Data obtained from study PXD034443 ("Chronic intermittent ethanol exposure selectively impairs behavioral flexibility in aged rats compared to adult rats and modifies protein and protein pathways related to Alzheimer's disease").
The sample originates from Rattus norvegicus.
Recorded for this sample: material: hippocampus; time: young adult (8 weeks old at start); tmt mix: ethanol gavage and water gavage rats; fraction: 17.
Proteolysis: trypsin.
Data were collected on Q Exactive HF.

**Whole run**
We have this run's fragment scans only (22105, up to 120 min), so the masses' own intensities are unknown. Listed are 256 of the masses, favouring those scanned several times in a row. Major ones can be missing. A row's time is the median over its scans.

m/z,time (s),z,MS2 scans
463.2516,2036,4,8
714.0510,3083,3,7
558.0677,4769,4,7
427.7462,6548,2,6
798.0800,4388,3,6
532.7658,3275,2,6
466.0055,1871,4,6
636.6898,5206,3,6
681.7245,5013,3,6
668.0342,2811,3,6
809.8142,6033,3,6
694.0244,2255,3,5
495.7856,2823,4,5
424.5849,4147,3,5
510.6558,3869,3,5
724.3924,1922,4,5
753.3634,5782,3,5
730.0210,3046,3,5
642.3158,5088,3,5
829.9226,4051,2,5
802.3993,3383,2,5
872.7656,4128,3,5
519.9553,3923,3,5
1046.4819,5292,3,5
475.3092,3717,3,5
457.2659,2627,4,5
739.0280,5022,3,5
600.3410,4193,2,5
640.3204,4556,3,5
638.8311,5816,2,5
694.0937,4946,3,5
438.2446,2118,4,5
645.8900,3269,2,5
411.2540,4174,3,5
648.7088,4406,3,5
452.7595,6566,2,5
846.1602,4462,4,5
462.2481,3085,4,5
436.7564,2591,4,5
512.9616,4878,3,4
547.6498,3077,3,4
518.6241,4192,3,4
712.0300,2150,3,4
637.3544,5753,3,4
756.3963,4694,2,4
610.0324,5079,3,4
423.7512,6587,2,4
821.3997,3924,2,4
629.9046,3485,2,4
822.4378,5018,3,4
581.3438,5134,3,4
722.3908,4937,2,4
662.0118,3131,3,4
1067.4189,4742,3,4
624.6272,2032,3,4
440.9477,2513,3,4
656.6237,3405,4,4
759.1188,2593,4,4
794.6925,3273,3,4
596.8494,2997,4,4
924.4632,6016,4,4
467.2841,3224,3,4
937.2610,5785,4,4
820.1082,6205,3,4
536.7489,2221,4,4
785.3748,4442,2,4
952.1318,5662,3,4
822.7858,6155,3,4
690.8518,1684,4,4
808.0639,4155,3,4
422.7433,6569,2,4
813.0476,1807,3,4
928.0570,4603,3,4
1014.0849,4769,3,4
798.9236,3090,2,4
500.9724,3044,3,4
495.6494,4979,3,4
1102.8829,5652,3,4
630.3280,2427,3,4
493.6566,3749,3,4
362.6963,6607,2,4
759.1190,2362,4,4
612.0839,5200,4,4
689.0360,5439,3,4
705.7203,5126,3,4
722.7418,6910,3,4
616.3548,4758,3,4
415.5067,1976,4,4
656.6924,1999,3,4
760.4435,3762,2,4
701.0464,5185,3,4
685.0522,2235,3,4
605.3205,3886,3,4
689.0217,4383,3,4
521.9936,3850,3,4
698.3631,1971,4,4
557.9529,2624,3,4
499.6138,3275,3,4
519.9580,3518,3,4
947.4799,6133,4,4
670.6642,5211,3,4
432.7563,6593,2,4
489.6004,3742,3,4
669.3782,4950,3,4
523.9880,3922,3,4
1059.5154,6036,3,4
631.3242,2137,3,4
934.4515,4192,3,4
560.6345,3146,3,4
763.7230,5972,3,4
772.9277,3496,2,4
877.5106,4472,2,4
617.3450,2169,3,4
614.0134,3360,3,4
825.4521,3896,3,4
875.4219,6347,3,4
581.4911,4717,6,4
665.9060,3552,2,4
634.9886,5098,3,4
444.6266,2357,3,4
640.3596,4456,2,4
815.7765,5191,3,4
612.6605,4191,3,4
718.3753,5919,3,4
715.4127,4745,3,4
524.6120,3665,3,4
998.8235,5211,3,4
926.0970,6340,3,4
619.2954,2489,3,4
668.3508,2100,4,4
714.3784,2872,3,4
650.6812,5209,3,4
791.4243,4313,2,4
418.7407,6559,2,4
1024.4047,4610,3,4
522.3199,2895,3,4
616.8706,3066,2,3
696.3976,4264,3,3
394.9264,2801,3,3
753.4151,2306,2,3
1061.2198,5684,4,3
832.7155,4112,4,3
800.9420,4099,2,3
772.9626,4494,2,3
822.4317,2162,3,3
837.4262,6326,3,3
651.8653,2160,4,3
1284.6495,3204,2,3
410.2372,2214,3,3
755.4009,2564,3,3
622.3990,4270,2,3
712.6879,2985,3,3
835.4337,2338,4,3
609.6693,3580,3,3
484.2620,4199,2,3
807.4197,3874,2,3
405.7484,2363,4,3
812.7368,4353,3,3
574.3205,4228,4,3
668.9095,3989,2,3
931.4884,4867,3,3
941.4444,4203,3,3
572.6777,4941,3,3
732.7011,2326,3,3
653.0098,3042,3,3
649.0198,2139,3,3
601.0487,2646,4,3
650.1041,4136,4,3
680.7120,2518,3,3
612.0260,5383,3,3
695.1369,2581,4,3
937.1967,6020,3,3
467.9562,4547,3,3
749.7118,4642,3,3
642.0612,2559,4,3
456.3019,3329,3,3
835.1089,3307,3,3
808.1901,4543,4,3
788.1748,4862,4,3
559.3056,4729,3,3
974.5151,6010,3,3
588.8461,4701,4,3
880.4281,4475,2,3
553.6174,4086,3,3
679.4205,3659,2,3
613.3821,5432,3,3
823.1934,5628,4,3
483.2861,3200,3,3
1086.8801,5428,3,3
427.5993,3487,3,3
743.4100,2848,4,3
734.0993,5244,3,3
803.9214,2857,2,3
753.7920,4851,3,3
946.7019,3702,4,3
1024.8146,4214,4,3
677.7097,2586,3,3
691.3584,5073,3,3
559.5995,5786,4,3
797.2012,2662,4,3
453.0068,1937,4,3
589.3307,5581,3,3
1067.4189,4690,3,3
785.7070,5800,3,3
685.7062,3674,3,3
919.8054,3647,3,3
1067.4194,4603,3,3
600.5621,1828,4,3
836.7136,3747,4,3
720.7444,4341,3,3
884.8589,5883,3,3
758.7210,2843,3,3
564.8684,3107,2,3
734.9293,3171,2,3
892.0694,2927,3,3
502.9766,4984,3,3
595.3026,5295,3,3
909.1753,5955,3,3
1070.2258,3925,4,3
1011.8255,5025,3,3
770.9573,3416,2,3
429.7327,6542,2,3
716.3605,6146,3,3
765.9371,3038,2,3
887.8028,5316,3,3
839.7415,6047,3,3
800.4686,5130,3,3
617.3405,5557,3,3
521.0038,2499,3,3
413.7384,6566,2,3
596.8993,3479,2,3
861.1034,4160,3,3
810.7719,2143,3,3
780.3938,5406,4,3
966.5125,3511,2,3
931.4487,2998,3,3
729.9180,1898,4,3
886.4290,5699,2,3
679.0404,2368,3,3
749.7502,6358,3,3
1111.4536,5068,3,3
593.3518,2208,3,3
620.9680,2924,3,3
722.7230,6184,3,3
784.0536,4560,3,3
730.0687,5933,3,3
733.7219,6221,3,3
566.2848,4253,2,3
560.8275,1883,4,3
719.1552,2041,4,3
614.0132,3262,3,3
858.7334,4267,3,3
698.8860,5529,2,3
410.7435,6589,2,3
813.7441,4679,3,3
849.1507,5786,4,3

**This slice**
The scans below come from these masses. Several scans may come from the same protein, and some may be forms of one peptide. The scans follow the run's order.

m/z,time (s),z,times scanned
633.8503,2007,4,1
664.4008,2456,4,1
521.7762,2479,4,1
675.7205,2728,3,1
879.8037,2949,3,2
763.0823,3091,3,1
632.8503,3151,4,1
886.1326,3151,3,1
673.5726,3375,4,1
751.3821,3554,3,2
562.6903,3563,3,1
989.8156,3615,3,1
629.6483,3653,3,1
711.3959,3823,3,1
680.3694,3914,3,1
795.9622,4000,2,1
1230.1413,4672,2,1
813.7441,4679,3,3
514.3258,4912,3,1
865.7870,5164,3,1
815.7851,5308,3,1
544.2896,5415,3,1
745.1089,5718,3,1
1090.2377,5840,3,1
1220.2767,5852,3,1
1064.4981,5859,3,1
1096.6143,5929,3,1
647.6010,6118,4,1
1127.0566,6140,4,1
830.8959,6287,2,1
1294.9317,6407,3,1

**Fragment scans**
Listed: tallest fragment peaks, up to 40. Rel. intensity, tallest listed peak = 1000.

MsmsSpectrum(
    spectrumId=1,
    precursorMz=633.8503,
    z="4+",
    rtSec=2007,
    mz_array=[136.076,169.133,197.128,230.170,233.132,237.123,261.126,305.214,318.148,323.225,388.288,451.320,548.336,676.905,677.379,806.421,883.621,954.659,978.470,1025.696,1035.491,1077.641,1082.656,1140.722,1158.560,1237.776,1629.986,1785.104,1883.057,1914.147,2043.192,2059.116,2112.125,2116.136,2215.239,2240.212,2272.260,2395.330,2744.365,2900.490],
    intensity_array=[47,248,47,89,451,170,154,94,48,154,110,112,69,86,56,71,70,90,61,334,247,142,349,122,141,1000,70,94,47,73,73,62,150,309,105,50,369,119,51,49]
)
Peptide matches:
* M(+15.99)LGGDEEK(+304.21)DPDAAK(+304.21)K(+304.21) (high, 99%)
Annotated peaks: b2-CH4SO = 197.128 | a2 = 233.132 | b2 = 261.126 | cleaved tag = 305.214 | b3 = 318.148 | y1 = 451.320 | int K(+304.21)D = 548.336 | y7++ = 676.905 | int EK(+304.21)D = 677.379 | int DEEK(+304.21) = 806.421 | y2 = 883.621 | y3 = 954.659 | y4 = 1025.696 | y5 = 1140.722 | y6 = 1237.776 | y8 = 1785.104 | y9 = 1914.147 | y10 = 2043.192 | y12 = 2215.239 | y13 = 2272.260

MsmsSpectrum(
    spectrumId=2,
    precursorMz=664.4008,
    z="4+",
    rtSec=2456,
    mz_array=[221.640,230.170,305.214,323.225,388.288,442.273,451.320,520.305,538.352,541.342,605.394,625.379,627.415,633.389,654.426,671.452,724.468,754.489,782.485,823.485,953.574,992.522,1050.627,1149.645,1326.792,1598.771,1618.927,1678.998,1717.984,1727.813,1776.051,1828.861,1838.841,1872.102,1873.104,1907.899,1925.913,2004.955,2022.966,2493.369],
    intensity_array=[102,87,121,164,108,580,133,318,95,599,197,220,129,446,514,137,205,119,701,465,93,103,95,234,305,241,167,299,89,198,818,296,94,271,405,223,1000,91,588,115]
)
Peptide matches:
* (+304.21)-HVLQPPPK(+304.21)PTQPTSSK(+304.21) (high, 99%)
Annotated peaks: b1++ = 221.640 | cleaved tag = 305.214 | b1 = 442.273 | y1 = 451.320 | y2 = 538.352 | b2 = 541.342 | y3 = 625.379 | int PPK(+304.21) = 627.415 | b3 = 654.426 | int PPPK(+304.21) = 724.468 | a4 = 754.489 | b4 = 782.485 | y5 = 823.485 | int PPK(+304.21)PTQ = 953.574 | y8 = 1149.645 | y10 = 1678.998 | y11 = 1776.051 | y12 = 1873.104

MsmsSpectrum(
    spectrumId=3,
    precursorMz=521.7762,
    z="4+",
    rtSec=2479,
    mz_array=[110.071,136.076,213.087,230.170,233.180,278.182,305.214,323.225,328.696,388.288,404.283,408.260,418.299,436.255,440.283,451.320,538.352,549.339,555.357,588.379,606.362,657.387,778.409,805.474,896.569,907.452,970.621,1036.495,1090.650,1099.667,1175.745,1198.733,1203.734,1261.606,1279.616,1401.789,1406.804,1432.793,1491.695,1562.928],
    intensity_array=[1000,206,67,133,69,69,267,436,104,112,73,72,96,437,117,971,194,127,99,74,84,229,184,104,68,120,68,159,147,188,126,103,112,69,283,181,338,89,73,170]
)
Peptide matches:
* MLGGDEEK(+304.21)DPDAAK(+304.21) (low, 55%)
Annotated peaks: cleaved tag = 305.214 | y1 = 451.320 | y5 = 805.474 | b9-H2O = 1261.606 | b9 = 1279.616 | b11 = 1491.695

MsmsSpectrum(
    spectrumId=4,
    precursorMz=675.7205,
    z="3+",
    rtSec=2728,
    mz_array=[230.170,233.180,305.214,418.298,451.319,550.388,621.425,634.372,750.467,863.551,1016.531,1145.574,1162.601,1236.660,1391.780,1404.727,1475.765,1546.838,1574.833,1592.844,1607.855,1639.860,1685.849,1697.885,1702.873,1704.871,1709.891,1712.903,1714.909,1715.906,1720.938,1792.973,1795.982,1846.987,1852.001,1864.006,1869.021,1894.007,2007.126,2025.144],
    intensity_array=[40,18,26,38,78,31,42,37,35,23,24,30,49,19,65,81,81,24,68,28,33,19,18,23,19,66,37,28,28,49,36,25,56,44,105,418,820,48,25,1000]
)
Peptide matches:
* (+304.21)-ISENREEIEAVK(+304.21) (high, 99%)
Annotated peaks: cleaved tag = 305.214 | b1 = 418.298 | y1 = 451.319 | y2 = 550.388 | y3 = 621.425 | b3 = 634.372 | y4 = 750.467 | y5 = 863.551 | b6-NH3 = 1016.531 | b7-NH3 = 1145.574 | b7 = 1162.601 | y9 = 1391.780 | b9 = 1404.727 | b10 = 1475.765 | a11 = 1546.838 | b11 = 1574.833 | y11 = 1607.855 | precursor = 2025.144

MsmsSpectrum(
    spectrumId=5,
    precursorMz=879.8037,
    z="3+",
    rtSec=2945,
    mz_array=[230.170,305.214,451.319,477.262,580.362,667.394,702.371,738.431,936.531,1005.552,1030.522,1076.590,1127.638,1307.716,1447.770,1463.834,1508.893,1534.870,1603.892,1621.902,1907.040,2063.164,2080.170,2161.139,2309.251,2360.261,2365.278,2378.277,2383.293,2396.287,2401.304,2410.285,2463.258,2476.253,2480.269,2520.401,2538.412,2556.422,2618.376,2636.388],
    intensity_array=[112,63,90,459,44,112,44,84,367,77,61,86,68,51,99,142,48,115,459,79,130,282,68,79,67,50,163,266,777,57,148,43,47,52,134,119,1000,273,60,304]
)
Peptide matches:
* (+304.21)-GDPQSLEK(+304.21)AS(+79.97)PTASEK(+304.21) (high, 98%)
Annotated peaks: cleaved tag = 305.214 | y1 = 451.319 | b2 = 477.262 | y2 = 580.362 | y3 = 667.394 | b4 = 702.371 | y4 = 738.431 | y6 = 936.531 | y7-H3PO4 = 1005.552 | y8-H3PO4 = 1076.590 | b8 = 1463.834 | y9-H3PO4 = 1508.893 | b9 = 1534.870 | b10-H3PO4 = 1603.892 | y14-H3PO4 = 2063.164 | y14 = 2161.139

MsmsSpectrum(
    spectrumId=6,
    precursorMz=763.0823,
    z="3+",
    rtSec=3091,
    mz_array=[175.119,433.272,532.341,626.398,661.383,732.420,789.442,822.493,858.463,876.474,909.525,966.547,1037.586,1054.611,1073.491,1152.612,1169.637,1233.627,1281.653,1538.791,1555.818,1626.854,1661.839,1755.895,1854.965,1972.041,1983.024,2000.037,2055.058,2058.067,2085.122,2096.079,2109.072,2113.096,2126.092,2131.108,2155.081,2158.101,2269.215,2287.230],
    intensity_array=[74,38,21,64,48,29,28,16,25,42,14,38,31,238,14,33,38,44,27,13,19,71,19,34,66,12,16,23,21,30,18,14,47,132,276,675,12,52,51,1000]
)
Peptide matches:
* (+304.21)-QVEAGSLEDAGSGRPQLLR (high, 99%)
Annotated peaks: y1 = 175.119 | b1 = 433.272 | b2 = 532.341 | y5 = 626.398 | b3 = 661.383 | b4 = 732.420 | b5 = 789.442 | y7-NH3 = 822.493 | b6-H2O = 858.463 | b6 = 876.474 | y8-NH3 = 909.525 | y9-NH3 = 966.547 | y10-NH3 = 1037.586 | y10 = 1054.611 | y11-NH3 = 1152.612 | y11 = 1169.637 | b9 = 1233.627 | y12-NH3 = 1281.653 | y15-NH3 = 1538.791 | y15 = 1555.818 | y16 = 1626.854 | b14 = 1661.839 | y17 = 1755.895 | y18 = 1854.965 | a17 = 1972.041 | b17-NH3 = 1983.024 | b17 = 2000.037 | b18-NH3 = 2096.079 | precursor = 2287.230

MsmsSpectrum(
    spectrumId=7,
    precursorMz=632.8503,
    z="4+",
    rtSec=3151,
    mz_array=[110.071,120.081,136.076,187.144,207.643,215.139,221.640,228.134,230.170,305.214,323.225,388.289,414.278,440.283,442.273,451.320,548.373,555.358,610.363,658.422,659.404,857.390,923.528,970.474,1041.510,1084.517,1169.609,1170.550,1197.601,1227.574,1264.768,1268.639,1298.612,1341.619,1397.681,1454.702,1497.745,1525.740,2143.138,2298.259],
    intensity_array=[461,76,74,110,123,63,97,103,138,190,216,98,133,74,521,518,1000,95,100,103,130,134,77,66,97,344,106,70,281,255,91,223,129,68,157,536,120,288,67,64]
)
Peptide matches:
* INPLHQHEDIAEGAITIQPK(+304.21) (fairly high, 90%)
Annotated peaks: immonium H = 110.071 | int IT-CO = 187.144 | int IT = 215.139 | b2 = 228.134 | cleaved tag = 305.214 | y1 = 451.320 | y2 = 548.373 | y3-H2O = 658.422 | y3-NH3 = 659.404 | b9 = 1084.517 | a10 = 1169.609 | b10 = 1197.601 | b11 = 1268.639 | b12 = 1397.681 | b13 = 1454.702 | a14 = 1497.745 | b14 = 1525.740

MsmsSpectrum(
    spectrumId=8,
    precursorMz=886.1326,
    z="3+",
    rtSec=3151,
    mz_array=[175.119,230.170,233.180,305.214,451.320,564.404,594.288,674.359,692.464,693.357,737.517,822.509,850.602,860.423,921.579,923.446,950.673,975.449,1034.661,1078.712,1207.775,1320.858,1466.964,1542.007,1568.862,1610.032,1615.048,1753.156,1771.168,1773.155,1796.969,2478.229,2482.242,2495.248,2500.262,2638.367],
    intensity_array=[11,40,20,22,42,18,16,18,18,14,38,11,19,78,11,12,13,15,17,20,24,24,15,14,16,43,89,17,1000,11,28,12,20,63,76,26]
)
Peptide matches:
* (+304.21)-C(+57.02)EVTEVNK(+304.21)LDGEASINNR (fairly high, 90%)
Annotated peaks: y1 = 175.119 | cleaved tag = 305.214 | b2 = 594.288 | y6 = 674.359 | b3 = 693.357 | y8 = 860.423 | b5 = 923.446 | y9 = 975.449 | b8 = 1568.862 | b10 = 1796.969

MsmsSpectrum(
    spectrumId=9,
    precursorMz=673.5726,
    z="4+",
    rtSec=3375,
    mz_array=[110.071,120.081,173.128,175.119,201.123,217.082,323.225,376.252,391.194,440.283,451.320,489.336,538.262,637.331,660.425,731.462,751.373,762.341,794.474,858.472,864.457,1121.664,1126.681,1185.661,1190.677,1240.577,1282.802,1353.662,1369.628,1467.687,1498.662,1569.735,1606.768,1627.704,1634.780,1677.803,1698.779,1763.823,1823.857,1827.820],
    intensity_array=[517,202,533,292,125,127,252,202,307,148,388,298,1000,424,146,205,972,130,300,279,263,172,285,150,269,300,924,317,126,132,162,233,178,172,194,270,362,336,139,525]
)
Peptide matches:
* (+304.21)-TVM(+15.99)AHGC(+57.02)YLSEEELNVFSER (high, 99%)
Annotated peaks: immonium H = 110.071 | immonium F = 120.081 | int LS-CO = 173.128 | y1 = 175.119 | int LS = 201.123 | int SE = 217.082 | y3 = 391.194 | y4 = 538.262 | y5 = 637.331 | y6 = 751.373 | y7 = 864.457 | b8 = 1240.577 | b9 = 1353.662 | b11 = 1569.735 | b12-CH4SO = 1634.780 | b12 = 1698.779 | b13-CH4SO = 1763.823 | b13 = 1827.820

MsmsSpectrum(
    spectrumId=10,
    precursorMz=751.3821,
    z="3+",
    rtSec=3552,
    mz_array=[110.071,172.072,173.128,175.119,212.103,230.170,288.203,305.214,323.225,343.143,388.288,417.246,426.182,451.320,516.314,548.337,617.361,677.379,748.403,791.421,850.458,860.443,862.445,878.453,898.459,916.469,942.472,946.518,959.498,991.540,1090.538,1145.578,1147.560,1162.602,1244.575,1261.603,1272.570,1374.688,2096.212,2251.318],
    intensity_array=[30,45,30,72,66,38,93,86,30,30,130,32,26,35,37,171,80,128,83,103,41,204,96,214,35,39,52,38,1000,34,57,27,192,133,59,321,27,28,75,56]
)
Peptide matches:
* K(+304.21)DENSINGMPNMTVELR (high, 98%)
Annotated peaks: int NG = 172.072 | y1 = 175.119 | int PN = 212.103 | y2 = 288.203 | cleaved tag = 305.214 | int MPN = 343.143 | y3 = 417.246 | y4 = 516.314 | b2 = 548.337 | y5 = 617.361 | b3 = 677.379 | y6 = 748.403 | b4 = 791.421 | a5 = 850.458 | b5-H2O = 860.443 | y7 = 862.445 | b5 = 878.453 | y8-NH3 = 942.472 | y8 = 959.498 | b6 = 991.540 | y9 = 1090.538 | b8-NH3 = 1145.578 | y10 = 1147.560 | b8 = 1162.602 | y11-NH3 = 1244.575 | y11 = 1261.603 | y12 = 1374.688

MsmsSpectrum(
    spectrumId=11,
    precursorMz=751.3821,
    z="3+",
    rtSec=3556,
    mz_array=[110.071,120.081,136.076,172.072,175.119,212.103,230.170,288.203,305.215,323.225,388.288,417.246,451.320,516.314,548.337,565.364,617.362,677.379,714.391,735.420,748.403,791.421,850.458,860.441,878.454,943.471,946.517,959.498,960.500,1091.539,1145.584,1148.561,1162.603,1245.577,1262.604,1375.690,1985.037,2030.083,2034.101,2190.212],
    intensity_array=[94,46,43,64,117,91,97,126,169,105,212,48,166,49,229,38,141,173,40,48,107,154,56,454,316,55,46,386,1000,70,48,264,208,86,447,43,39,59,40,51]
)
The same precursor as scan 10 and at about the same time. Recurring here: that scan's b8, y1, y2, y3, y4, y5, y6 and y8.
Peptide matches:
* K(+304.21)DENSINGMPNMTVELR (high, 99%)
Annotated peaks: int NG = 172.072 | y1 = 175.119 | int PN = 212.103 | y2 = 288.203 | cleaved tag = 305.215 | y3 = 417.246 | y4 = 516.314 | b2 = 548.337 | y5 = 617.362 | b3 = 677.379 | y6 = 748.403 | b4 = 791.421 | a5 = 850.458 | b5-H2O = 860.441 | b5 = 878.454 | y8 = 959.498 | b8-NH3 = 1145.584 | b8 = 1162.603

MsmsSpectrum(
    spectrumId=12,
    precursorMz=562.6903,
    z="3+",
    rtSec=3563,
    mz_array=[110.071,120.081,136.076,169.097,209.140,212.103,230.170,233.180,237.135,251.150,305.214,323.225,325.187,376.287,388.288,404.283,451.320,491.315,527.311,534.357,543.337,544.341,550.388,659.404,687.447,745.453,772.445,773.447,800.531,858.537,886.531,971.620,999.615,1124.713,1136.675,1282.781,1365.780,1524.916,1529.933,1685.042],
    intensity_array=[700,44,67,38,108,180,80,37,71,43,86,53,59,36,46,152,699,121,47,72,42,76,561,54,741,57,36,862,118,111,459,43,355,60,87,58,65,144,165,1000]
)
Peptide matches:
* (+304.21)-VSAPNLLHVK(+304.21) (high, 99%)
Annotated peaks: immonium H = 110.071 | int AP = 169.097 | int HV-CO = 209.140 | int PN = 212.103 | int HV = 237.135 | int LH = 251.150 | cleaved tag = 305.214 | int PNL = 325.187 | a1 = 376.287 | b1 = 404.283 | y1 = 451.320 | b2 = 491.315 | a3 = 534.357 | b3-H2O = 544.341 | y2 = 550.388 | b4 = 659.404 | y3 = 687.447 | a5 = 745.453 | b5 = 773.447 | y4 = 800.531 | a6 = 858.537 | b6 = 886.531 | a7 = 971.620 | b7 = 999.615 | y7 = 1124.713 | b8 = 1136.675 | y9 = 1282.781

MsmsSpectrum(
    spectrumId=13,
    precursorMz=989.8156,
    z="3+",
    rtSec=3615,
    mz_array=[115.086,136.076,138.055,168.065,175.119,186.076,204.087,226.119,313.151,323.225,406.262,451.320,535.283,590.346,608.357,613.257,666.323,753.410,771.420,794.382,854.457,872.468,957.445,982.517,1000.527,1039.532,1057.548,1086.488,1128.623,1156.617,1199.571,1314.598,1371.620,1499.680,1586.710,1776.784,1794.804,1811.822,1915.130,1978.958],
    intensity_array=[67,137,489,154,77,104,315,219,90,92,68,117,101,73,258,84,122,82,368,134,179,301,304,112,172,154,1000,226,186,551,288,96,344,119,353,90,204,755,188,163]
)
Peptide matches:
* (+304.21)-TTTYTQGVPQSQGDLEYQMSTTAR (high, 99%)
Annotated peaks: immonium Y = 136.076 | y1 = 175.119 | int PQ = 226.119 | int PQS = 313.151 | b1 = 406.262 | y5 = 535.283 | b3-H2O = 590.346 | b3 = 608.357 | int PQSQGD = 613.257 | y6 = 666.323 | b4-H2O = 753.410 | b4 = 771.420 | y7 = 794.382 | b5-H2O = 854.457 | b5 = 872.468 | y8 = 957.445 | b6-H2O = 982.517 | b6 = 1000.527 | b7-H2O = 1039.532 | b7 = 1057.548 | y9 = 1086.488 | a8 = 1128.623 | b8 = 1156.617 | y10 = 1199.571 | y11 = 1314.598 | y12 = 1371.620 | y13 = 1499.680 | y14 = 1586.710 | y16-NH3 = 1794.804 | y16 = 1811.822

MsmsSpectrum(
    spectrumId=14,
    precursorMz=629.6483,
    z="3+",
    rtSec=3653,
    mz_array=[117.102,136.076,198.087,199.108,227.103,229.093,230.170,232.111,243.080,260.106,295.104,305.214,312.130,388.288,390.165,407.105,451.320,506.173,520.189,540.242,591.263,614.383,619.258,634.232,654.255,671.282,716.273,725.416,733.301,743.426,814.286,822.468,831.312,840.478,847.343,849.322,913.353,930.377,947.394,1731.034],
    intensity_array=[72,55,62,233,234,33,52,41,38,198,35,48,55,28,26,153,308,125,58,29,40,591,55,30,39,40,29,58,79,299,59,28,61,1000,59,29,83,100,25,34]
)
Peptide matches:
* VC(+57.02)MDLNNTVPEYK(+304.21) (high, 99%)
Annotated peaks: immonium Y = 136.076 | int PE-CO = 199.108 | int PE = 227.103 | int NN = 229.093 | a2 = 232.111 | b2 = 260.106 | cleaved tag = 305.214 | int PEY = 390.165 | int C(+57.02)MD = 407.105 | y1 = 451.320 | b4 = 506.173 | int C(+57.02)MDL = 520.189 | a5 = 591.263 | y2 = 614.383 | b5 = 619.258 | b6-NH3 = 716.273 | y3-H2O = 725.416 | b6 = 733.301 | y3 = 743.426 | y4-H2O = 822.468 | y4 = 840.478 | b7 = 847.343 | b8-H2O = 930.377

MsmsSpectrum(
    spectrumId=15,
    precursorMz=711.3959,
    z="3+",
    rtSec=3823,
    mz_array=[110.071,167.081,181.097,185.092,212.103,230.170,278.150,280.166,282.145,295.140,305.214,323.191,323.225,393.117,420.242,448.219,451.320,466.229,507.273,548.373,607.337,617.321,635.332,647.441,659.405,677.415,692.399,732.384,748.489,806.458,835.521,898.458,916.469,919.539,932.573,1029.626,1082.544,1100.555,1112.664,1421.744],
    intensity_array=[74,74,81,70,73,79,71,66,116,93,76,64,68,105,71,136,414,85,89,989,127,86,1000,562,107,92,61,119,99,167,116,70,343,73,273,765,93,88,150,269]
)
Peptide matches:
* (+304.21)-DSQPPSPSLLEEPK(+304.21) (high, 99%)
Annotated peaks: int PS-H2O = 167.081 | int PS = 185.092 | int PPS = 282.145 | cleaved tag = 305.214 | b1 = 420.242 | y1 = 451.320 | int PPSPS = 466.229 | b2 = 507.273 | y2 = 548.373 | a3 = 607.337 | b3-H2O = 617.321 | b3 = 635.332 | y3-H2O = 659.405 | y3 = 677.415 | b4 = 732.384 | y4 = 806.458 | b6-H2O = 898.458 | b6 = 916.469 | y5 = 919.539 | b8-H2O = 1082.544 | b8 = 1100.555

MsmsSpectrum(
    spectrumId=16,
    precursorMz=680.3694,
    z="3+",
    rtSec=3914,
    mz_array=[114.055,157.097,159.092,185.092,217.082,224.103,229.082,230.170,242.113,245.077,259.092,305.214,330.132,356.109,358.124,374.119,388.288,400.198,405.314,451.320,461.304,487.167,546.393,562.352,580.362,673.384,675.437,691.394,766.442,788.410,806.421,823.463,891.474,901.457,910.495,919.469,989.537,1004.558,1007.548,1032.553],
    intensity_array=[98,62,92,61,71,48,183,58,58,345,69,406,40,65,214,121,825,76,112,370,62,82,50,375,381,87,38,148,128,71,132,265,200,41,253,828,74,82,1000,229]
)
Peptide matches:
* (+42.01)-ADEEK(+304.21)LPSGWEK(+304.21) (high, 99%)
Annotated peaks: b1 = 114.055 | int PS-CO = 157.097 | immonium W = 159.092 | int PS = 185.092 | int DE-CO = 217.082 | int PSG-H2O = 224.103 | b2 = 229.082 | int PSG = 242.113 | int DE = 245.077 | int EE = 259.092 | cleaved tag = 305.214 | a3 = 330.132 | int DEE-H2O = 356.109 | b3 = 358.124 | int DEE = 374.119 | y1 = 451.320 | b4 = 487.167 | int K(+304.21)L = 546.393 | y2-H2O = 562.352 | y2 = 580.362 | int EEK(+304.21)-H2O = 673.384 | int EK(+304.21)L = 675.437 | int EEK(+304.21) = 691.394 | y3 = 766.442 | int DEEK(+304.21) = 806.421 | y4 = 823.463 | a5 = 891.474 | b5-H2O = 901.457 | y5 = 910.495 | b5 = 919.469 | y6-H2O = 989.537 | a6 = 1004.558 | y6 = 1007.548 | b6 = 1032.553

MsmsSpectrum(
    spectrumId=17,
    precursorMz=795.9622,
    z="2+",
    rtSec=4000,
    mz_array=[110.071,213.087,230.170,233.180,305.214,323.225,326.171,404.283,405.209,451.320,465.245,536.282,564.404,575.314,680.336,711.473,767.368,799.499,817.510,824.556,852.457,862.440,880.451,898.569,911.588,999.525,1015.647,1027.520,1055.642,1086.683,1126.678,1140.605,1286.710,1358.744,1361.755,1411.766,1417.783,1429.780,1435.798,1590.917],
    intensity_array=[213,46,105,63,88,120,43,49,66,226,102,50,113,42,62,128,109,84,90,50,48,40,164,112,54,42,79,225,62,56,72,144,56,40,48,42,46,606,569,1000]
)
Peptide matches:
* (+304.21)-C(+57.02)AGSSLFLK(+304.21) (high, 99%)
Annotated peaks: cleaved tag = 305.214 | y1 = 451.320 | b1 = 465.245 | b2 = 536.282 | y2 = 564.404 | b4 = 680.336 | y3 = 711.473 | b5 = 767.368 | y4 = 824.556 | a6 = 852.457 | b6-H2O = 862.440 | b6 = 880.451 | y5 = 911.588 | a7 = 999.525 | b7 = 1027.520 | y7 = 1055.642 | y8 = 1126.678 | b8 = 1140.605 | precursor = 1590.917

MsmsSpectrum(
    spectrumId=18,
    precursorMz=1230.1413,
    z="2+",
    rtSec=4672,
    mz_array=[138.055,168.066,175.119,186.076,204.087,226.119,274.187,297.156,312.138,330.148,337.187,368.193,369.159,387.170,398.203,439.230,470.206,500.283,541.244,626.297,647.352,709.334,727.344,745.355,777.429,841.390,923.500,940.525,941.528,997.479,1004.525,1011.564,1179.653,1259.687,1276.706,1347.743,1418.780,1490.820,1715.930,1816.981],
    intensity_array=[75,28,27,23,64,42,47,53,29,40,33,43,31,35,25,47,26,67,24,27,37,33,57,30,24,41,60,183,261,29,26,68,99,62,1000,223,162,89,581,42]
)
Peptide matches:
* SVATGPMTPQAAAPPAAPPVFPEVR (fairly high, 90%)
Annotated peaks: y1 = 175.119 | int PQ = 226.119 | y2 = 274.187 | int PQA = 297.156 | int PMT-H2O = 312.138 | int PMT = 330.148 | int AAPP = 337.187 | int PQAA = 368.193 | int TGPM = 387.170 | b5-H2O = 398.203 | int PQAAA = 439.230 | y4 = 500.283 | b7-H2O = 626.297 | y5 = 647.352 | b8-H2O = 727.344 | b8 = 745.355 | y8-NH3 = 923.500 | y8 = 940.525 | y9 = 1011.564 | y11 = 1179.653 | y12-NH3 = 1259.687 | y12 = 1276.706 | y13 = 1347.743 | y14 = 1418.780

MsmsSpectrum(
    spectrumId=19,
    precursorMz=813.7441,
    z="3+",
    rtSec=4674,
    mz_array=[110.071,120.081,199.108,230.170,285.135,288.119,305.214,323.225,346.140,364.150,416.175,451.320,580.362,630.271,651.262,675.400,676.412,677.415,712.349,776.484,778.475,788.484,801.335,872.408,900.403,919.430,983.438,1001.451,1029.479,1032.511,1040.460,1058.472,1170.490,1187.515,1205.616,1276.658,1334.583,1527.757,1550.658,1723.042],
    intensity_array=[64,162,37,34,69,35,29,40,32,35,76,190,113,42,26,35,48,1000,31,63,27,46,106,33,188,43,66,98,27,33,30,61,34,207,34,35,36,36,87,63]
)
Peptide matches:
* FHMVDGNVTGEFTDLVPEK(+304.21) (high, 99%)
Annotated peaks: immonium H = 110.071 | immonium F = 120.081 | b2 = 285.135 | int TGE = 288.119 | cleaved tag = 305.214 | int FTD-H2O = 346.140 | int FTD = 364.150 | b3 = 416.175 | y1 = 451.320 | y2 = 580.362 | b5 = 630.271 | y3 = 677.415 | y4 = 776.484 | b7 = 801.335 | a8 = 872.408 | b8 = 900.403 | b9-H2O = 983.438 | b9 = 1001.451 | b10-H2O = 1040.460 | b10 = 1058.472 | b11-NH3 = 1170.490 | b11 = 1187.515 | b12 = 1334.583 | b14 = 1550.658

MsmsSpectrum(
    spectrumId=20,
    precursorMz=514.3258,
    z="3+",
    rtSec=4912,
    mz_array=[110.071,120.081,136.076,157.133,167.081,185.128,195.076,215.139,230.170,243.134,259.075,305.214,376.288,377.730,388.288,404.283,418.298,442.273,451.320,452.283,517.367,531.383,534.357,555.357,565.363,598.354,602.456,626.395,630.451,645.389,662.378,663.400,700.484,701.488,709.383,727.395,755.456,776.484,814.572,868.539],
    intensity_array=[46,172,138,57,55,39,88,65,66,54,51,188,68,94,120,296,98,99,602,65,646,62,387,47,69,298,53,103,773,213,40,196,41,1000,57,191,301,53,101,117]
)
Peptide matches:
* (+304.21)-VLLALEM(+15.99)K(+304.21) (high, 99%)
Annotated peaks: int LA-CO = 157.133 | int LA = 185.128 | int LE-CO = 215.139 | int LE = 243.134 | cleaved tag = 305.214 | a1 = 376.288 | b1 = 404.283 | y1 = 451.320 | b2 = 517.367 | y2-CH4SO = 534.357 | y2 = 598.354 | a3 = 602.456 | b3 = 630.451 | y3-CH4SO = 663.400 | b4 = 701.488 | y3-H2O = 709.383 | y3 = 727.395 | y4-CH4SO = 776.484 | b5 = 814.572

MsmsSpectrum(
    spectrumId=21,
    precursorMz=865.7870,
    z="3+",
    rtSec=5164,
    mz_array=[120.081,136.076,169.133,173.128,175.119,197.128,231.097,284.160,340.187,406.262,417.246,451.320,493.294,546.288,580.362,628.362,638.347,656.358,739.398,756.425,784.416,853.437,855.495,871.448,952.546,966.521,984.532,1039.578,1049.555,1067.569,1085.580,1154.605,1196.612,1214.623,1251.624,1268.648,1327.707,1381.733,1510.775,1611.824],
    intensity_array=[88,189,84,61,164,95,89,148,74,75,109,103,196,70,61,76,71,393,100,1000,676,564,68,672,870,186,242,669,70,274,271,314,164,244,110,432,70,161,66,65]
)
Peptide matches:
* (+304.21)-TSYQSLTELNDSPVPLELER (high, 99%)
Annotated peaks: immonium Y = 136.076 | int PV-CO = 169.133 | y1 = 175.119 | int PV = 197.128 | int TE = 231.097 | int SPV = 284.160 | int PLE = 340.187 | b1 = 406.262 | y3 = 417.246 | b2 = 493.294 | y4 = 546.288 | a3 = 628.362 | b3-H2O = 638.347 | b3 = 656.358 | y6-NH3 = 739.398 | y6 = 756.425 | b4 = 784.416 | b5-H2O = 853.437 | y7 = 855.495 | b5 = 871.448 | y8 = 952.546 | b6-H2O = 966.521 | b6 = 984.532 | y9 = 1039.578 | b7-H2O = 1067.569 | b7 = 1085.580 | y10 = 1154.605 | b8-H2O = 1196.612 | b8 = 1214.623 | y11-NH3 = 1251.624 | y11 = 1268.648 | b9 = 1327.707 | y12 = 1381.733 | y13 = 1510.775 | y14 = 1611.824

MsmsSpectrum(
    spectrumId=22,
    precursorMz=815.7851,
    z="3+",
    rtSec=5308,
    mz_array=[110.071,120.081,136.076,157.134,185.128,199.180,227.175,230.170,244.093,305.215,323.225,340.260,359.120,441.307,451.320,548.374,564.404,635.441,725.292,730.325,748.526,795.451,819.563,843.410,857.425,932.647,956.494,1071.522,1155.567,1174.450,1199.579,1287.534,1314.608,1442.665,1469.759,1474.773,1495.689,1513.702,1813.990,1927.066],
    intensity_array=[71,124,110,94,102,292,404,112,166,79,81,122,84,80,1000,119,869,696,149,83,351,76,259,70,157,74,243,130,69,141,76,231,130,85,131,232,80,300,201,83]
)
Peptide matches:
* IIITGDEDVDQDQALALAIK(+304.21) (high, 99%)
Annotated peaks: int AL-CO = 157.134 | int AL = 185.128 | a2 = 199.180 | b2 = 227.175 | int DQ = 244.093 | cleaved tag = 305.215 | b3 = 340.260 | int DQD = 359.120 | b4 = 441.307 | y1 = 451.320 | y2 = 564.404 | y3 = 635.441 | y4 = 748.526 | y5 = 819.563 | b8 = 857.425 | y6 = 932.647 | b9 = 956.494 | b10 = 1071.522 | b11 = 1199.579 | b12 = 1314.608 | b13 = 1442.665 | b14-H2O = 1495.689 | b14 = 1513.702

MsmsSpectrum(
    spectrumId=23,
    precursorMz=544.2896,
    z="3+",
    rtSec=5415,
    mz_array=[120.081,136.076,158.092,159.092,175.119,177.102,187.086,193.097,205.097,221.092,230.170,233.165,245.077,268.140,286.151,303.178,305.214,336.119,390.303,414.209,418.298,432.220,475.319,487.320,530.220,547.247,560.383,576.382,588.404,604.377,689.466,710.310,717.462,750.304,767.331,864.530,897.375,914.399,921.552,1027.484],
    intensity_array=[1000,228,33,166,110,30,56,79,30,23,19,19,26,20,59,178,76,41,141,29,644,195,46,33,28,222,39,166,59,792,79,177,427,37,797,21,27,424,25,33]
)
Peptide matches:
* (+304.21)-LWLFGYDEQR (high, 99%)
Annotated peaks: immonium F = 120.081 | immonium Y = 136.076 | y1-NH3 = 158.092 | immonium W = 159.092 | y1 = 175.119 | int FG-CO = 177.102 | int GY-CO = 193.097 | int FG = 205.097 | int GY = 221.092 | int DE = 245.077 | y2-NH3 = 286.151 | y2 = 303.178 | cleaved tag = 305.214 | int GYD = 336.119 | a1 = 390.303 | y3-H2O = 414.209 | b1 = 418.298 | y3 = 432.220 | y4-NH3 = 530.220 | y4 = 547.247 | a2 = 576.382 | b2 = 604.377 | a3 = 689.466 | y5 = 710.310 | b3 = 717.462 | y6-NH3 = 750.304 | y6 = 767.331 | b4 = 864.530 | y7-NH3 = 897.375 | y7 = 914.399 | b5 = 921.552 | y8 = 1027.484

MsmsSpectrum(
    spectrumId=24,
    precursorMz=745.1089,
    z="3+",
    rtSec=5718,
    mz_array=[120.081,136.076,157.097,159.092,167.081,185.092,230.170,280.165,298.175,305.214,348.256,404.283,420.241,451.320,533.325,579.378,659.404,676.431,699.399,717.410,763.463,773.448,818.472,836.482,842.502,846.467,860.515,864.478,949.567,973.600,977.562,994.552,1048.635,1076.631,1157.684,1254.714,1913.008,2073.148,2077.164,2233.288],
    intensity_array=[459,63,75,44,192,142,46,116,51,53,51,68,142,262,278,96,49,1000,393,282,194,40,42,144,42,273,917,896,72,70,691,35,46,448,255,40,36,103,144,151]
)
Peptide matches:
* (+304.21)-DLPSFLVPSLPSPQK(+304.21) (high, 99%)
Annotated peaks: immonium F = 120.081 | int PS-CO = 157.097 | int PS-H2O = 167.081 | int PS = 185.092 | int LPS-H2O = 280.165 | int LPS = 298.175 | cleaved tag = 305.214 | b1 = 420.241 | y1 = 451.320 | b2 = 533.325 | y2 = 579.378 | y3-NH3 = 659.404 | y3 = 676.431 | b4-H2O = 699.399 | b4 = 717.410 | y4 = 763.463 | a5 = 836.482 | y5-H2O = 842.502 | b5-H2O = 846.467 | y5 = 860.515 | b5 = 864.478 | a6 = 949.567 | y6 = 973.600 | b6 = 977.562 | a7 = 1048.635 | b7 = 1076.631 | y8 = 1157.684

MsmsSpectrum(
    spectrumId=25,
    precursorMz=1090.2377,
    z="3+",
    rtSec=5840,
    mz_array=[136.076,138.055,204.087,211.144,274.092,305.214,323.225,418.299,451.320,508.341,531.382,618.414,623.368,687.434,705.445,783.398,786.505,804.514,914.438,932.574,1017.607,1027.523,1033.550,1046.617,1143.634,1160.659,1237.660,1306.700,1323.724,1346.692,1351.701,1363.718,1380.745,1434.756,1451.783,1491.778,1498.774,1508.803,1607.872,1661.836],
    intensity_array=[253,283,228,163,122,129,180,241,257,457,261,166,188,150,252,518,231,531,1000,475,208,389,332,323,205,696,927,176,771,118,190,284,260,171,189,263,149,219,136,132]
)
Peptide matches:
* (+304.21)-IISSVQNNYGAGVYFNPLIMC(+57.02)DGK(+304.21) (high, 99%)
Annotated peaks: immonium Y = 136.076 | int PL = 211.144 | cleaved tag = 305.214 | b1 = 418.299 | y1 = 451.320 | y2 = 508.341 | b2 = 531.382 | b3 = 618.414 | y3 = 623.368 | b4-H2O = 687.434 | b4 = 705.445 | y4 = 783.398 | b5-H2O = 786.505 | b5 = 804.514 | y5 = 914.438 | b6 = 932.574 | y6 = 1027.523 | b7 = 1046.617 | b8-NH3 = 1143.634 | b8 = 1160.659 | y8 = 1237.660 | b9-NH3 = 1306.700 | b9 = 1323.724 | y9 = 1351.701 | b10-NH3 = 1363.718 | b10 = 1380.745 | b11-NH3 = 1434.756 | b11 = 1451.783 | b12-NH3 = 1491.778 | y10 = 1498.774 | b12 = 1508.803 | b13 = 1607.872 | y11 = 1661.836

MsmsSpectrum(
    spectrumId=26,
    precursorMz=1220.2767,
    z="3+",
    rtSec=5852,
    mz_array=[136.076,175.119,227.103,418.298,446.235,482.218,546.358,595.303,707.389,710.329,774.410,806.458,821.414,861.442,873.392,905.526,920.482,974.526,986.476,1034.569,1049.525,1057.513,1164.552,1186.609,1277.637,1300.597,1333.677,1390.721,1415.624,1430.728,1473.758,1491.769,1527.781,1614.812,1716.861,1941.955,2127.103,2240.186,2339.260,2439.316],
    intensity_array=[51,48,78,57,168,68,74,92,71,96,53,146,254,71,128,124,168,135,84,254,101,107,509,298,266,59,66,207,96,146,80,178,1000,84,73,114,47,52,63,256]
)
Peptide matches:
* (+304.21)-LQC(+57.02)DVEDIITPEPETSPPFPDLSSQLPSSR (high, 99%)
Annotated peaks: y1 = 175.119 | int PE = 227.103 | b1 = 418.298 | y4 = 446.235 | b2 = 546.358 | y7 = 774.410 | b4 = 821.414 | y8 = 861.442 | b5 = 920.482 | y9 = 974.526 | b6 = 1049.525 | b7 = 1164.552 | y11 = 1186.609 | b8 = 1277.637 | y12 = 1333.677 | b9 = 1390.721 | y13 = 1430.728 | b10-H2O = 1473.758 | b10 = 1491.769 | y14 = 1527.781 | y15 = 1614.812 | y18 = 1941.955

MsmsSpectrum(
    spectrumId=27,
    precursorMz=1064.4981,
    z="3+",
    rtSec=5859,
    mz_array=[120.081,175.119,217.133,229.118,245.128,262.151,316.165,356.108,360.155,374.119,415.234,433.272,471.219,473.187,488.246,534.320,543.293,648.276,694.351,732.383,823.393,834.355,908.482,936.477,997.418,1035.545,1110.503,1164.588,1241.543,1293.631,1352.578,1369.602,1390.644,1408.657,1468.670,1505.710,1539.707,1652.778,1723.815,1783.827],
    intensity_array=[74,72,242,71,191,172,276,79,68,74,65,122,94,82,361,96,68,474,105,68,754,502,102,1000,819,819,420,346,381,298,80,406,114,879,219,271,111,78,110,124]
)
Peptide matches:
* (+304.21)-QTC(+57.02)EIVEEDPFAVQMIYWC(+57.02)PESR (high, 99%)
Annotated peaks: immonium F = 120.081 | y1 = 175.119 | int PF-CO = 217.133 | int VE = 229.118 | int PF = 245.128 | y2 = 262.151 | int PFA = 316.165 | int EED-H2O = 356.108 | int DPF = 360.155 | int EED = 374.119 | int PFAV = 415.234 | b1 = 433.272 | y4-NH3 = 471.219 | int VEED = 473.187 | y4 = 488.246 | b2 = 534.320 | int PFAVQ = 543.293 | y5 = 648.276 | b3 = 694.351 | b4 = 823.393 | y6 = 834.355 | a5 = 908.482 | b5 = 936.477 | y7 = 997.418 | b6 = 1035.545 | y8 = 1110.503 | b7 = 1164.588 | y9 = 1241.543 | b8 = 1293.631 | y10-NH3 = 1352.578 | y10 = 1369.602 | b9-H2O = 1390.644 | b9 = 1408.657 | y11 = 1468.670 | b10 = 1505.710 | y12 = 1539.707 | b11 = 1652.778 | b12 = 1723.815 | y14 = 1783.827

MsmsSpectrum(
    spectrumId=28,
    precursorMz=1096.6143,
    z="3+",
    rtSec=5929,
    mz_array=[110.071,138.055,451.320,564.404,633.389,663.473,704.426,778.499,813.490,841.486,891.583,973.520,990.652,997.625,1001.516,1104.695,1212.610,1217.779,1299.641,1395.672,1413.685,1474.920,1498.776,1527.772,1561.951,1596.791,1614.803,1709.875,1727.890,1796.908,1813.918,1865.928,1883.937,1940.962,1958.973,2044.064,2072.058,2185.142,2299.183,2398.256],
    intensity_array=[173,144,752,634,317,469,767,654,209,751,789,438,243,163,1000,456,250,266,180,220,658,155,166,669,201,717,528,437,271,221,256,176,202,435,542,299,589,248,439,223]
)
Peptide matches:
* (+304.21)-GASIAHC(+57.02)PNSNLSLSSGLLNVLDVLK(+304.21) (high, 99%)
Annotated peaks: immonium H = 110.071 | y1 = 451.320 | y2 = 564.404 | b4 = 633.389 | y3 = 663.473 | b5 = 704.426 | y4 = 778.499 | a6 = 813.490 | b6 = 841.486 | y5 = 891.583 | a7 = 973.520 | y6 = 990.652 | b7 = 1001.516 | y7 = 1104.695 | b9 = 1212.610 | y8 = 1217.779 | b10 = 1299.641 | b11-H2O = 1395.672 | b11 = 1413.685 | y11 = 1474.920 | y12 = 1561.951 | b14-NH3 = 1709.875 | b15 = 1813.918 | b16-NH3 = 1883.937 | b17-NH3 = 1940.962

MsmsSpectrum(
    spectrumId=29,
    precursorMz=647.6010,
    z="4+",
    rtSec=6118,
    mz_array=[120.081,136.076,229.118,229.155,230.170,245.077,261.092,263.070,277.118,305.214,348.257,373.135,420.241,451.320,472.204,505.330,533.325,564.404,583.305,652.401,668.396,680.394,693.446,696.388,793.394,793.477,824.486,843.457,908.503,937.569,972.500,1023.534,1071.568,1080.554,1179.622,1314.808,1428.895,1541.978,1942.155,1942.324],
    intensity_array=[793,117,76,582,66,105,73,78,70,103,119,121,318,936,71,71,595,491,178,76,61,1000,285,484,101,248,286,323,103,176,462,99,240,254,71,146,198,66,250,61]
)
Peptide matches:
* (+304.21)-DIFLDDGVDEQVLMELK(+304.21) (high, 99%)
Annotated peaks: immonium F = 120.081 | int LD = 229.118 | int DE = 245.077 | int ME = 261.092 | cleaved tag = 305.214 | int DEQ = 373.135 | b1 = 420.241 | y1 = 451.320 | int VDEQ = 472.204 | a2 = 505.330 | b2 = 533.325 | y2 = 564.404 | a3 = 652.401 | b3 = 680.394 | y3 = 693.446 | b4 = 793.477 | y4 = 824.486 | b5 = 908.503 | y5 = 937.569 | b6 = 1023.534 | b7 = 1080.554 | b8 = 1179.622

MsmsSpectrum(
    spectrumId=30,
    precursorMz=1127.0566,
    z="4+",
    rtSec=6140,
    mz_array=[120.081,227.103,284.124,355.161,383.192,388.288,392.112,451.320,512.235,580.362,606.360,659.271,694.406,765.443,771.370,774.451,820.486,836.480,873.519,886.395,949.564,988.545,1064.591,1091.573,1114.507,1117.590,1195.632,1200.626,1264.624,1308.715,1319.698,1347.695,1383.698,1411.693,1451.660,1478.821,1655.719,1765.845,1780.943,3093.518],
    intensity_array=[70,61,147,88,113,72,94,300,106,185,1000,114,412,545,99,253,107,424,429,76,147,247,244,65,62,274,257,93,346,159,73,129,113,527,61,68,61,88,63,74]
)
Peptide matches:
* (+42.01)-MK(+304.21)PAVDEM(+15.99)FPEGAGPYVDLDEAGGSTGLLMDLAANEK(+304.21) (high, 99%)
Annotated peaks: immonium F = 120.081 | int PE = 227.103 | int PEG = 284.124 | int PEGA = 355.161 | int PAVD = 383.192 | int DEM(+15.99) = 392.112 | y1 = 451.320 | int PAVDE = 512.235 | y2 = 580.362 | b2 = 606.360 | int PAVDEM(+15.99) = 659.271 | y3 = 694.406 | y4 = 765.443 | b4 = 774.451 | y5 = 836.480 | b5 = 873.519 | y6 = 949.564 | b6 = 988.545 | y7 = 1064.591 | b7 = 1117.590 | y8 = 1195.632 | b8-CH4SO = 1200.626 | b8 = 1264.624 | y9 = 1308.715 | b9-CH4SO = 1347.695 | a9 = 1383.698 | b9 = 1411.693 | y11 = 1478.821 | b13 = 1765.845 | y15 = 1780.943

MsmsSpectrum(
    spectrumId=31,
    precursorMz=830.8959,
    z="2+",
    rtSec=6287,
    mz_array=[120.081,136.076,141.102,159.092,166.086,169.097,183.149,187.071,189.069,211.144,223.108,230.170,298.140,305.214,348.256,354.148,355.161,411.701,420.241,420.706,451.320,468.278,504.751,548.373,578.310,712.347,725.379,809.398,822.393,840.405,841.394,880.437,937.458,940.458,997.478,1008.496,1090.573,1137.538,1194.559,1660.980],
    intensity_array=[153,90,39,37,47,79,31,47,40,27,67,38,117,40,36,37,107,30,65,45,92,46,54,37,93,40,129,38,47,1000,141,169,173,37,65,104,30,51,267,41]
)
Peptide matches:
* (+304.21)-DGTFDPAEGLMGF (high, 99%)
Annotated peaks: immonium F = 120.081 | int PA-CO = 141.102 | y1 = 166.086 | int PA = 169.097 | int EG = 187.071 | int MG = 189.069 | y2 = 223.108 | int PAE = 298.140 | cleaved tag = 305.214 | y3 = 354.148 | int PAEG = 355.161 | b1 = 420.241 | b3 = 578.310 | b4 = 725.379 | b5 = 840.405 | b6 = 937.458 | b7 = 1008.496 | b8 = 1137.538 | b9 = 1194.559

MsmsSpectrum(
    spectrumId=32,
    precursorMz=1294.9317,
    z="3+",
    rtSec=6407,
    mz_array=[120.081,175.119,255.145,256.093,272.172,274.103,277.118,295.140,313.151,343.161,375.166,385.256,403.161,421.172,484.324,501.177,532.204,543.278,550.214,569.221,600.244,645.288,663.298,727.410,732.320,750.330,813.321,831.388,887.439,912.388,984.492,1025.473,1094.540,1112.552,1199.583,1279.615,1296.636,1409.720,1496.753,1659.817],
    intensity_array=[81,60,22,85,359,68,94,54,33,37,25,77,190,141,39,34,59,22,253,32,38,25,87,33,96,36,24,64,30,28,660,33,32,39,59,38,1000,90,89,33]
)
Peptide matches:
* (+42.01)-SGSFELSVQDLNDLLSDGSGC(+57.02)YSLPSQPC(+57.02)NEVIPR (high, 99%)
Annotated peaks: immonium F = 120.081 | y1 = 175.119 | y2-NH3 = 255.145 | b3-H2O = 256.093 | y2 = 272.172 | b3 = 274.103 | int FE = 277.118 | int PSQ-H2O = 295.140 | int PSQ = 313.151 | int VQD = 343.161 | y3 = 385.256 | b4-H2O = 403.161 | b4 = 421.172 | y4 = 484.324 | int PC(+57.02)NE = 501.177 | b5-H2O = 532.204 | b5 = 550.214 | int PC(+57.02)NEV = 600.244 | b6-H2O = 645.288 | b6 = 663.298 | y6 = 727.410 | b7-H2O = 732.320 | b7 = 750.330 | b8-H2O = 831.388 | y7 = 887.439 | y8 = 984.492 | y9-H2O = 1094.540 | y9 = 1112.552 | y10 = 1199.583 | y11-NH3 = 1279.615 | y11 = 1296.636 | y12 = 1409.720 | y13 = 1496.753 | y14 = 1659.817

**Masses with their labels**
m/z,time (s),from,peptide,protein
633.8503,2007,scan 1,M(+15.99)LGGDEEK(+304.21)DPDAAK(+304.21)K(+304.21),Cplx1
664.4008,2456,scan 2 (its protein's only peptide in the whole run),(+304.21)-HVLQPPPK(+304.21)PTQPTSSK(+304.21),Ints9 (rests on one peptide)
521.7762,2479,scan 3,MLGGDEEK(+304.21)DPDAAK(+304.21) (uncertain),"Cplx1, if the peptide is right"
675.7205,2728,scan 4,(+304.21)-ISENREEIEAVK(+304.21),Gda
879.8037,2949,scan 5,(+304.21)-GDPQSLEK(+304.21)AS(+79.97)PTASEK(+304.21),Gprin1
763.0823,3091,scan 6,(+304.21)-QVEAGSLEDAGSGRPQLLR,Kank4
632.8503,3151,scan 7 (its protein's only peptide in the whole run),INPLHQHEDIAEGAITIQPK(+304.21),Grm7 (rests on one peptide)
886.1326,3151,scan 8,(+304.21)-C(+57.02)EVTEVNK(+304.21)LDGEASINNR,Ahsa1
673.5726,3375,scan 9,(+304.21)-TVM(+15.99)AHGC(+57.02)YLSEEELNVFSER,Gda
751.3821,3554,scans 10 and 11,K(+304.21)DENSINGMPNMTVELR,Agl
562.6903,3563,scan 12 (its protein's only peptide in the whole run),(+304.21)-VSAPNLLHVK(+304.21),Nemf (rests on one peptide)
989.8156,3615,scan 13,(+304.21)-TTTYTQGVPQSQGDLEYQMSTTAR,Jup
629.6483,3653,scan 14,VC(+57.02)MDLNNTVPEYK(+304.21),Gda
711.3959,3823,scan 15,(+304.21)-DSQPPSPSLLEEPK(+304.21),Cracd
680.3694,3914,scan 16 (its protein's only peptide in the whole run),(+42.01)-ADEEK(+304.21)LPSGWEK(+304.21),Pin1 (rests on one peptide)
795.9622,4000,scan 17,(+304.21)-C(+57.02)AGSSLFLK(+304.21),Abca8a
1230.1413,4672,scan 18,SVATGPMTPQAAAPPAAPPVFPEVR,Gprin1
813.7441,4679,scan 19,FHMVDGNVTGEFTDLVPEK(+304.21),Ahsa1
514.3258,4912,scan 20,(+304.21)-VLLALEM(+15.99)K(+304.21),Abca8a
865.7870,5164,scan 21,(+304.21)-TSYQSLTELNDSPVPLELER,Stxbp5l
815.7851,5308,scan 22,IIITGDEDVDQDQALALAIK(+304.21),Epb41l1
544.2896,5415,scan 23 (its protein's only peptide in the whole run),(+304.21)-LWLFGYDEQR,Atg3 (rests on one peptide)
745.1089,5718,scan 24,(+304.21)-DLPSFLVPSLPSPQK(+304.21),Cracd
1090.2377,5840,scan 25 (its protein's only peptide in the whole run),(+304.21)-IISSVQNNYGAGVYFNPLIMC(+57.02)DGK(+304.21),Tamm41 (rests on one peptide)
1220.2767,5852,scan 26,(+304.21)-LQC(+57.02)DVEDIITPEPETSPPFPDLSSQLPSSR,Stxbp5l
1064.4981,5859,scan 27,(+304.21)-QTC(+57.02)EIVEEDPFAVQMIYWC(+57.02)PESR,Stxbp5l
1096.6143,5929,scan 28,(+304.21)-GASIAHC(+57.02)PNSNLSLSSGLLNVLDVLK(+304.21),Gda
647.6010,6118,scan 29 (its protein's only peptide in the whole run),(+304.21)-DIFLDDGVDEQVLMELK(+304.21),Gtf2a1 (rests on one peptide)
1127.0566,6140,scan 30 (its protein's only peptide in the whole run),(+42.01)-MK(+304.21)PAVDEM(+15.99)FPEGAGPYVDLDEAGGSTGLLMDLAANEK(+304.21),Cops9 (rests on one peptide)
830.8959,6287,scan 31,(+304.21)-DGTFDPAEGLMGF,Kank4
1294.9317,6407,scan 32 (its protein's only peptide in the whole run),(+42.01)-SGSFELSVQDLNDLLSDGSGC(+57.02)YSLPSQPC(+57.02)NEVIPR,Dusp3 (rests on one peptide)

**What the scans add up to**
- Scans 4, 9, 14 and 28: 4 peptides of Guanine deaminase (Gda, Q9WTT6). These scans cover residues 169-181, 241-252 and 275-320 of its 454 residues.
- Scans 5 and 18: 2 peptides of G protein-regulated inducer of neurite outgrowth 1 (Gprin1, A0A8I6AJM0). These scans cover residues 446-461 and 772-796 of its 914 residues.
- Scans 6 and 31: 2 peptides of KN motif and ankyrin repeat domains 4 (Kank4, D4A6X3). These scans cover residues 149-167 and 207-219 of its 1020 residues.
- Scans 8 and 19: 2 peptides of Activator of 90 kDa heat shock protein ATPase homolog 1 (Ahsa1, M0R811). These scans cover residues 56-73 and 250-268 of its 338 residues.
- Scans 15 and 24: 2 peptides of Capping protein inhibiting regulator of actin dynamics (Cracd, A0ABK0LCY4). These scans cover residues 901-915 and 1116-1129 of its 1336 residues.
- Scans 17 and 20: 2 peptides of ATP-binding cassette, subfamily A (ABC1), member 8a (Abca8a, D3ZCF8). These scans cover residues 604-611 and 699-707 of its 1624 residues.
- Scans 21, 26 and 27: 3 peptides of Syntaxin binding protein 5L (Stxbp5l, D3ZU84). These scans cover residues 504-526, 558-587 and 723-742 of its 1185 residues.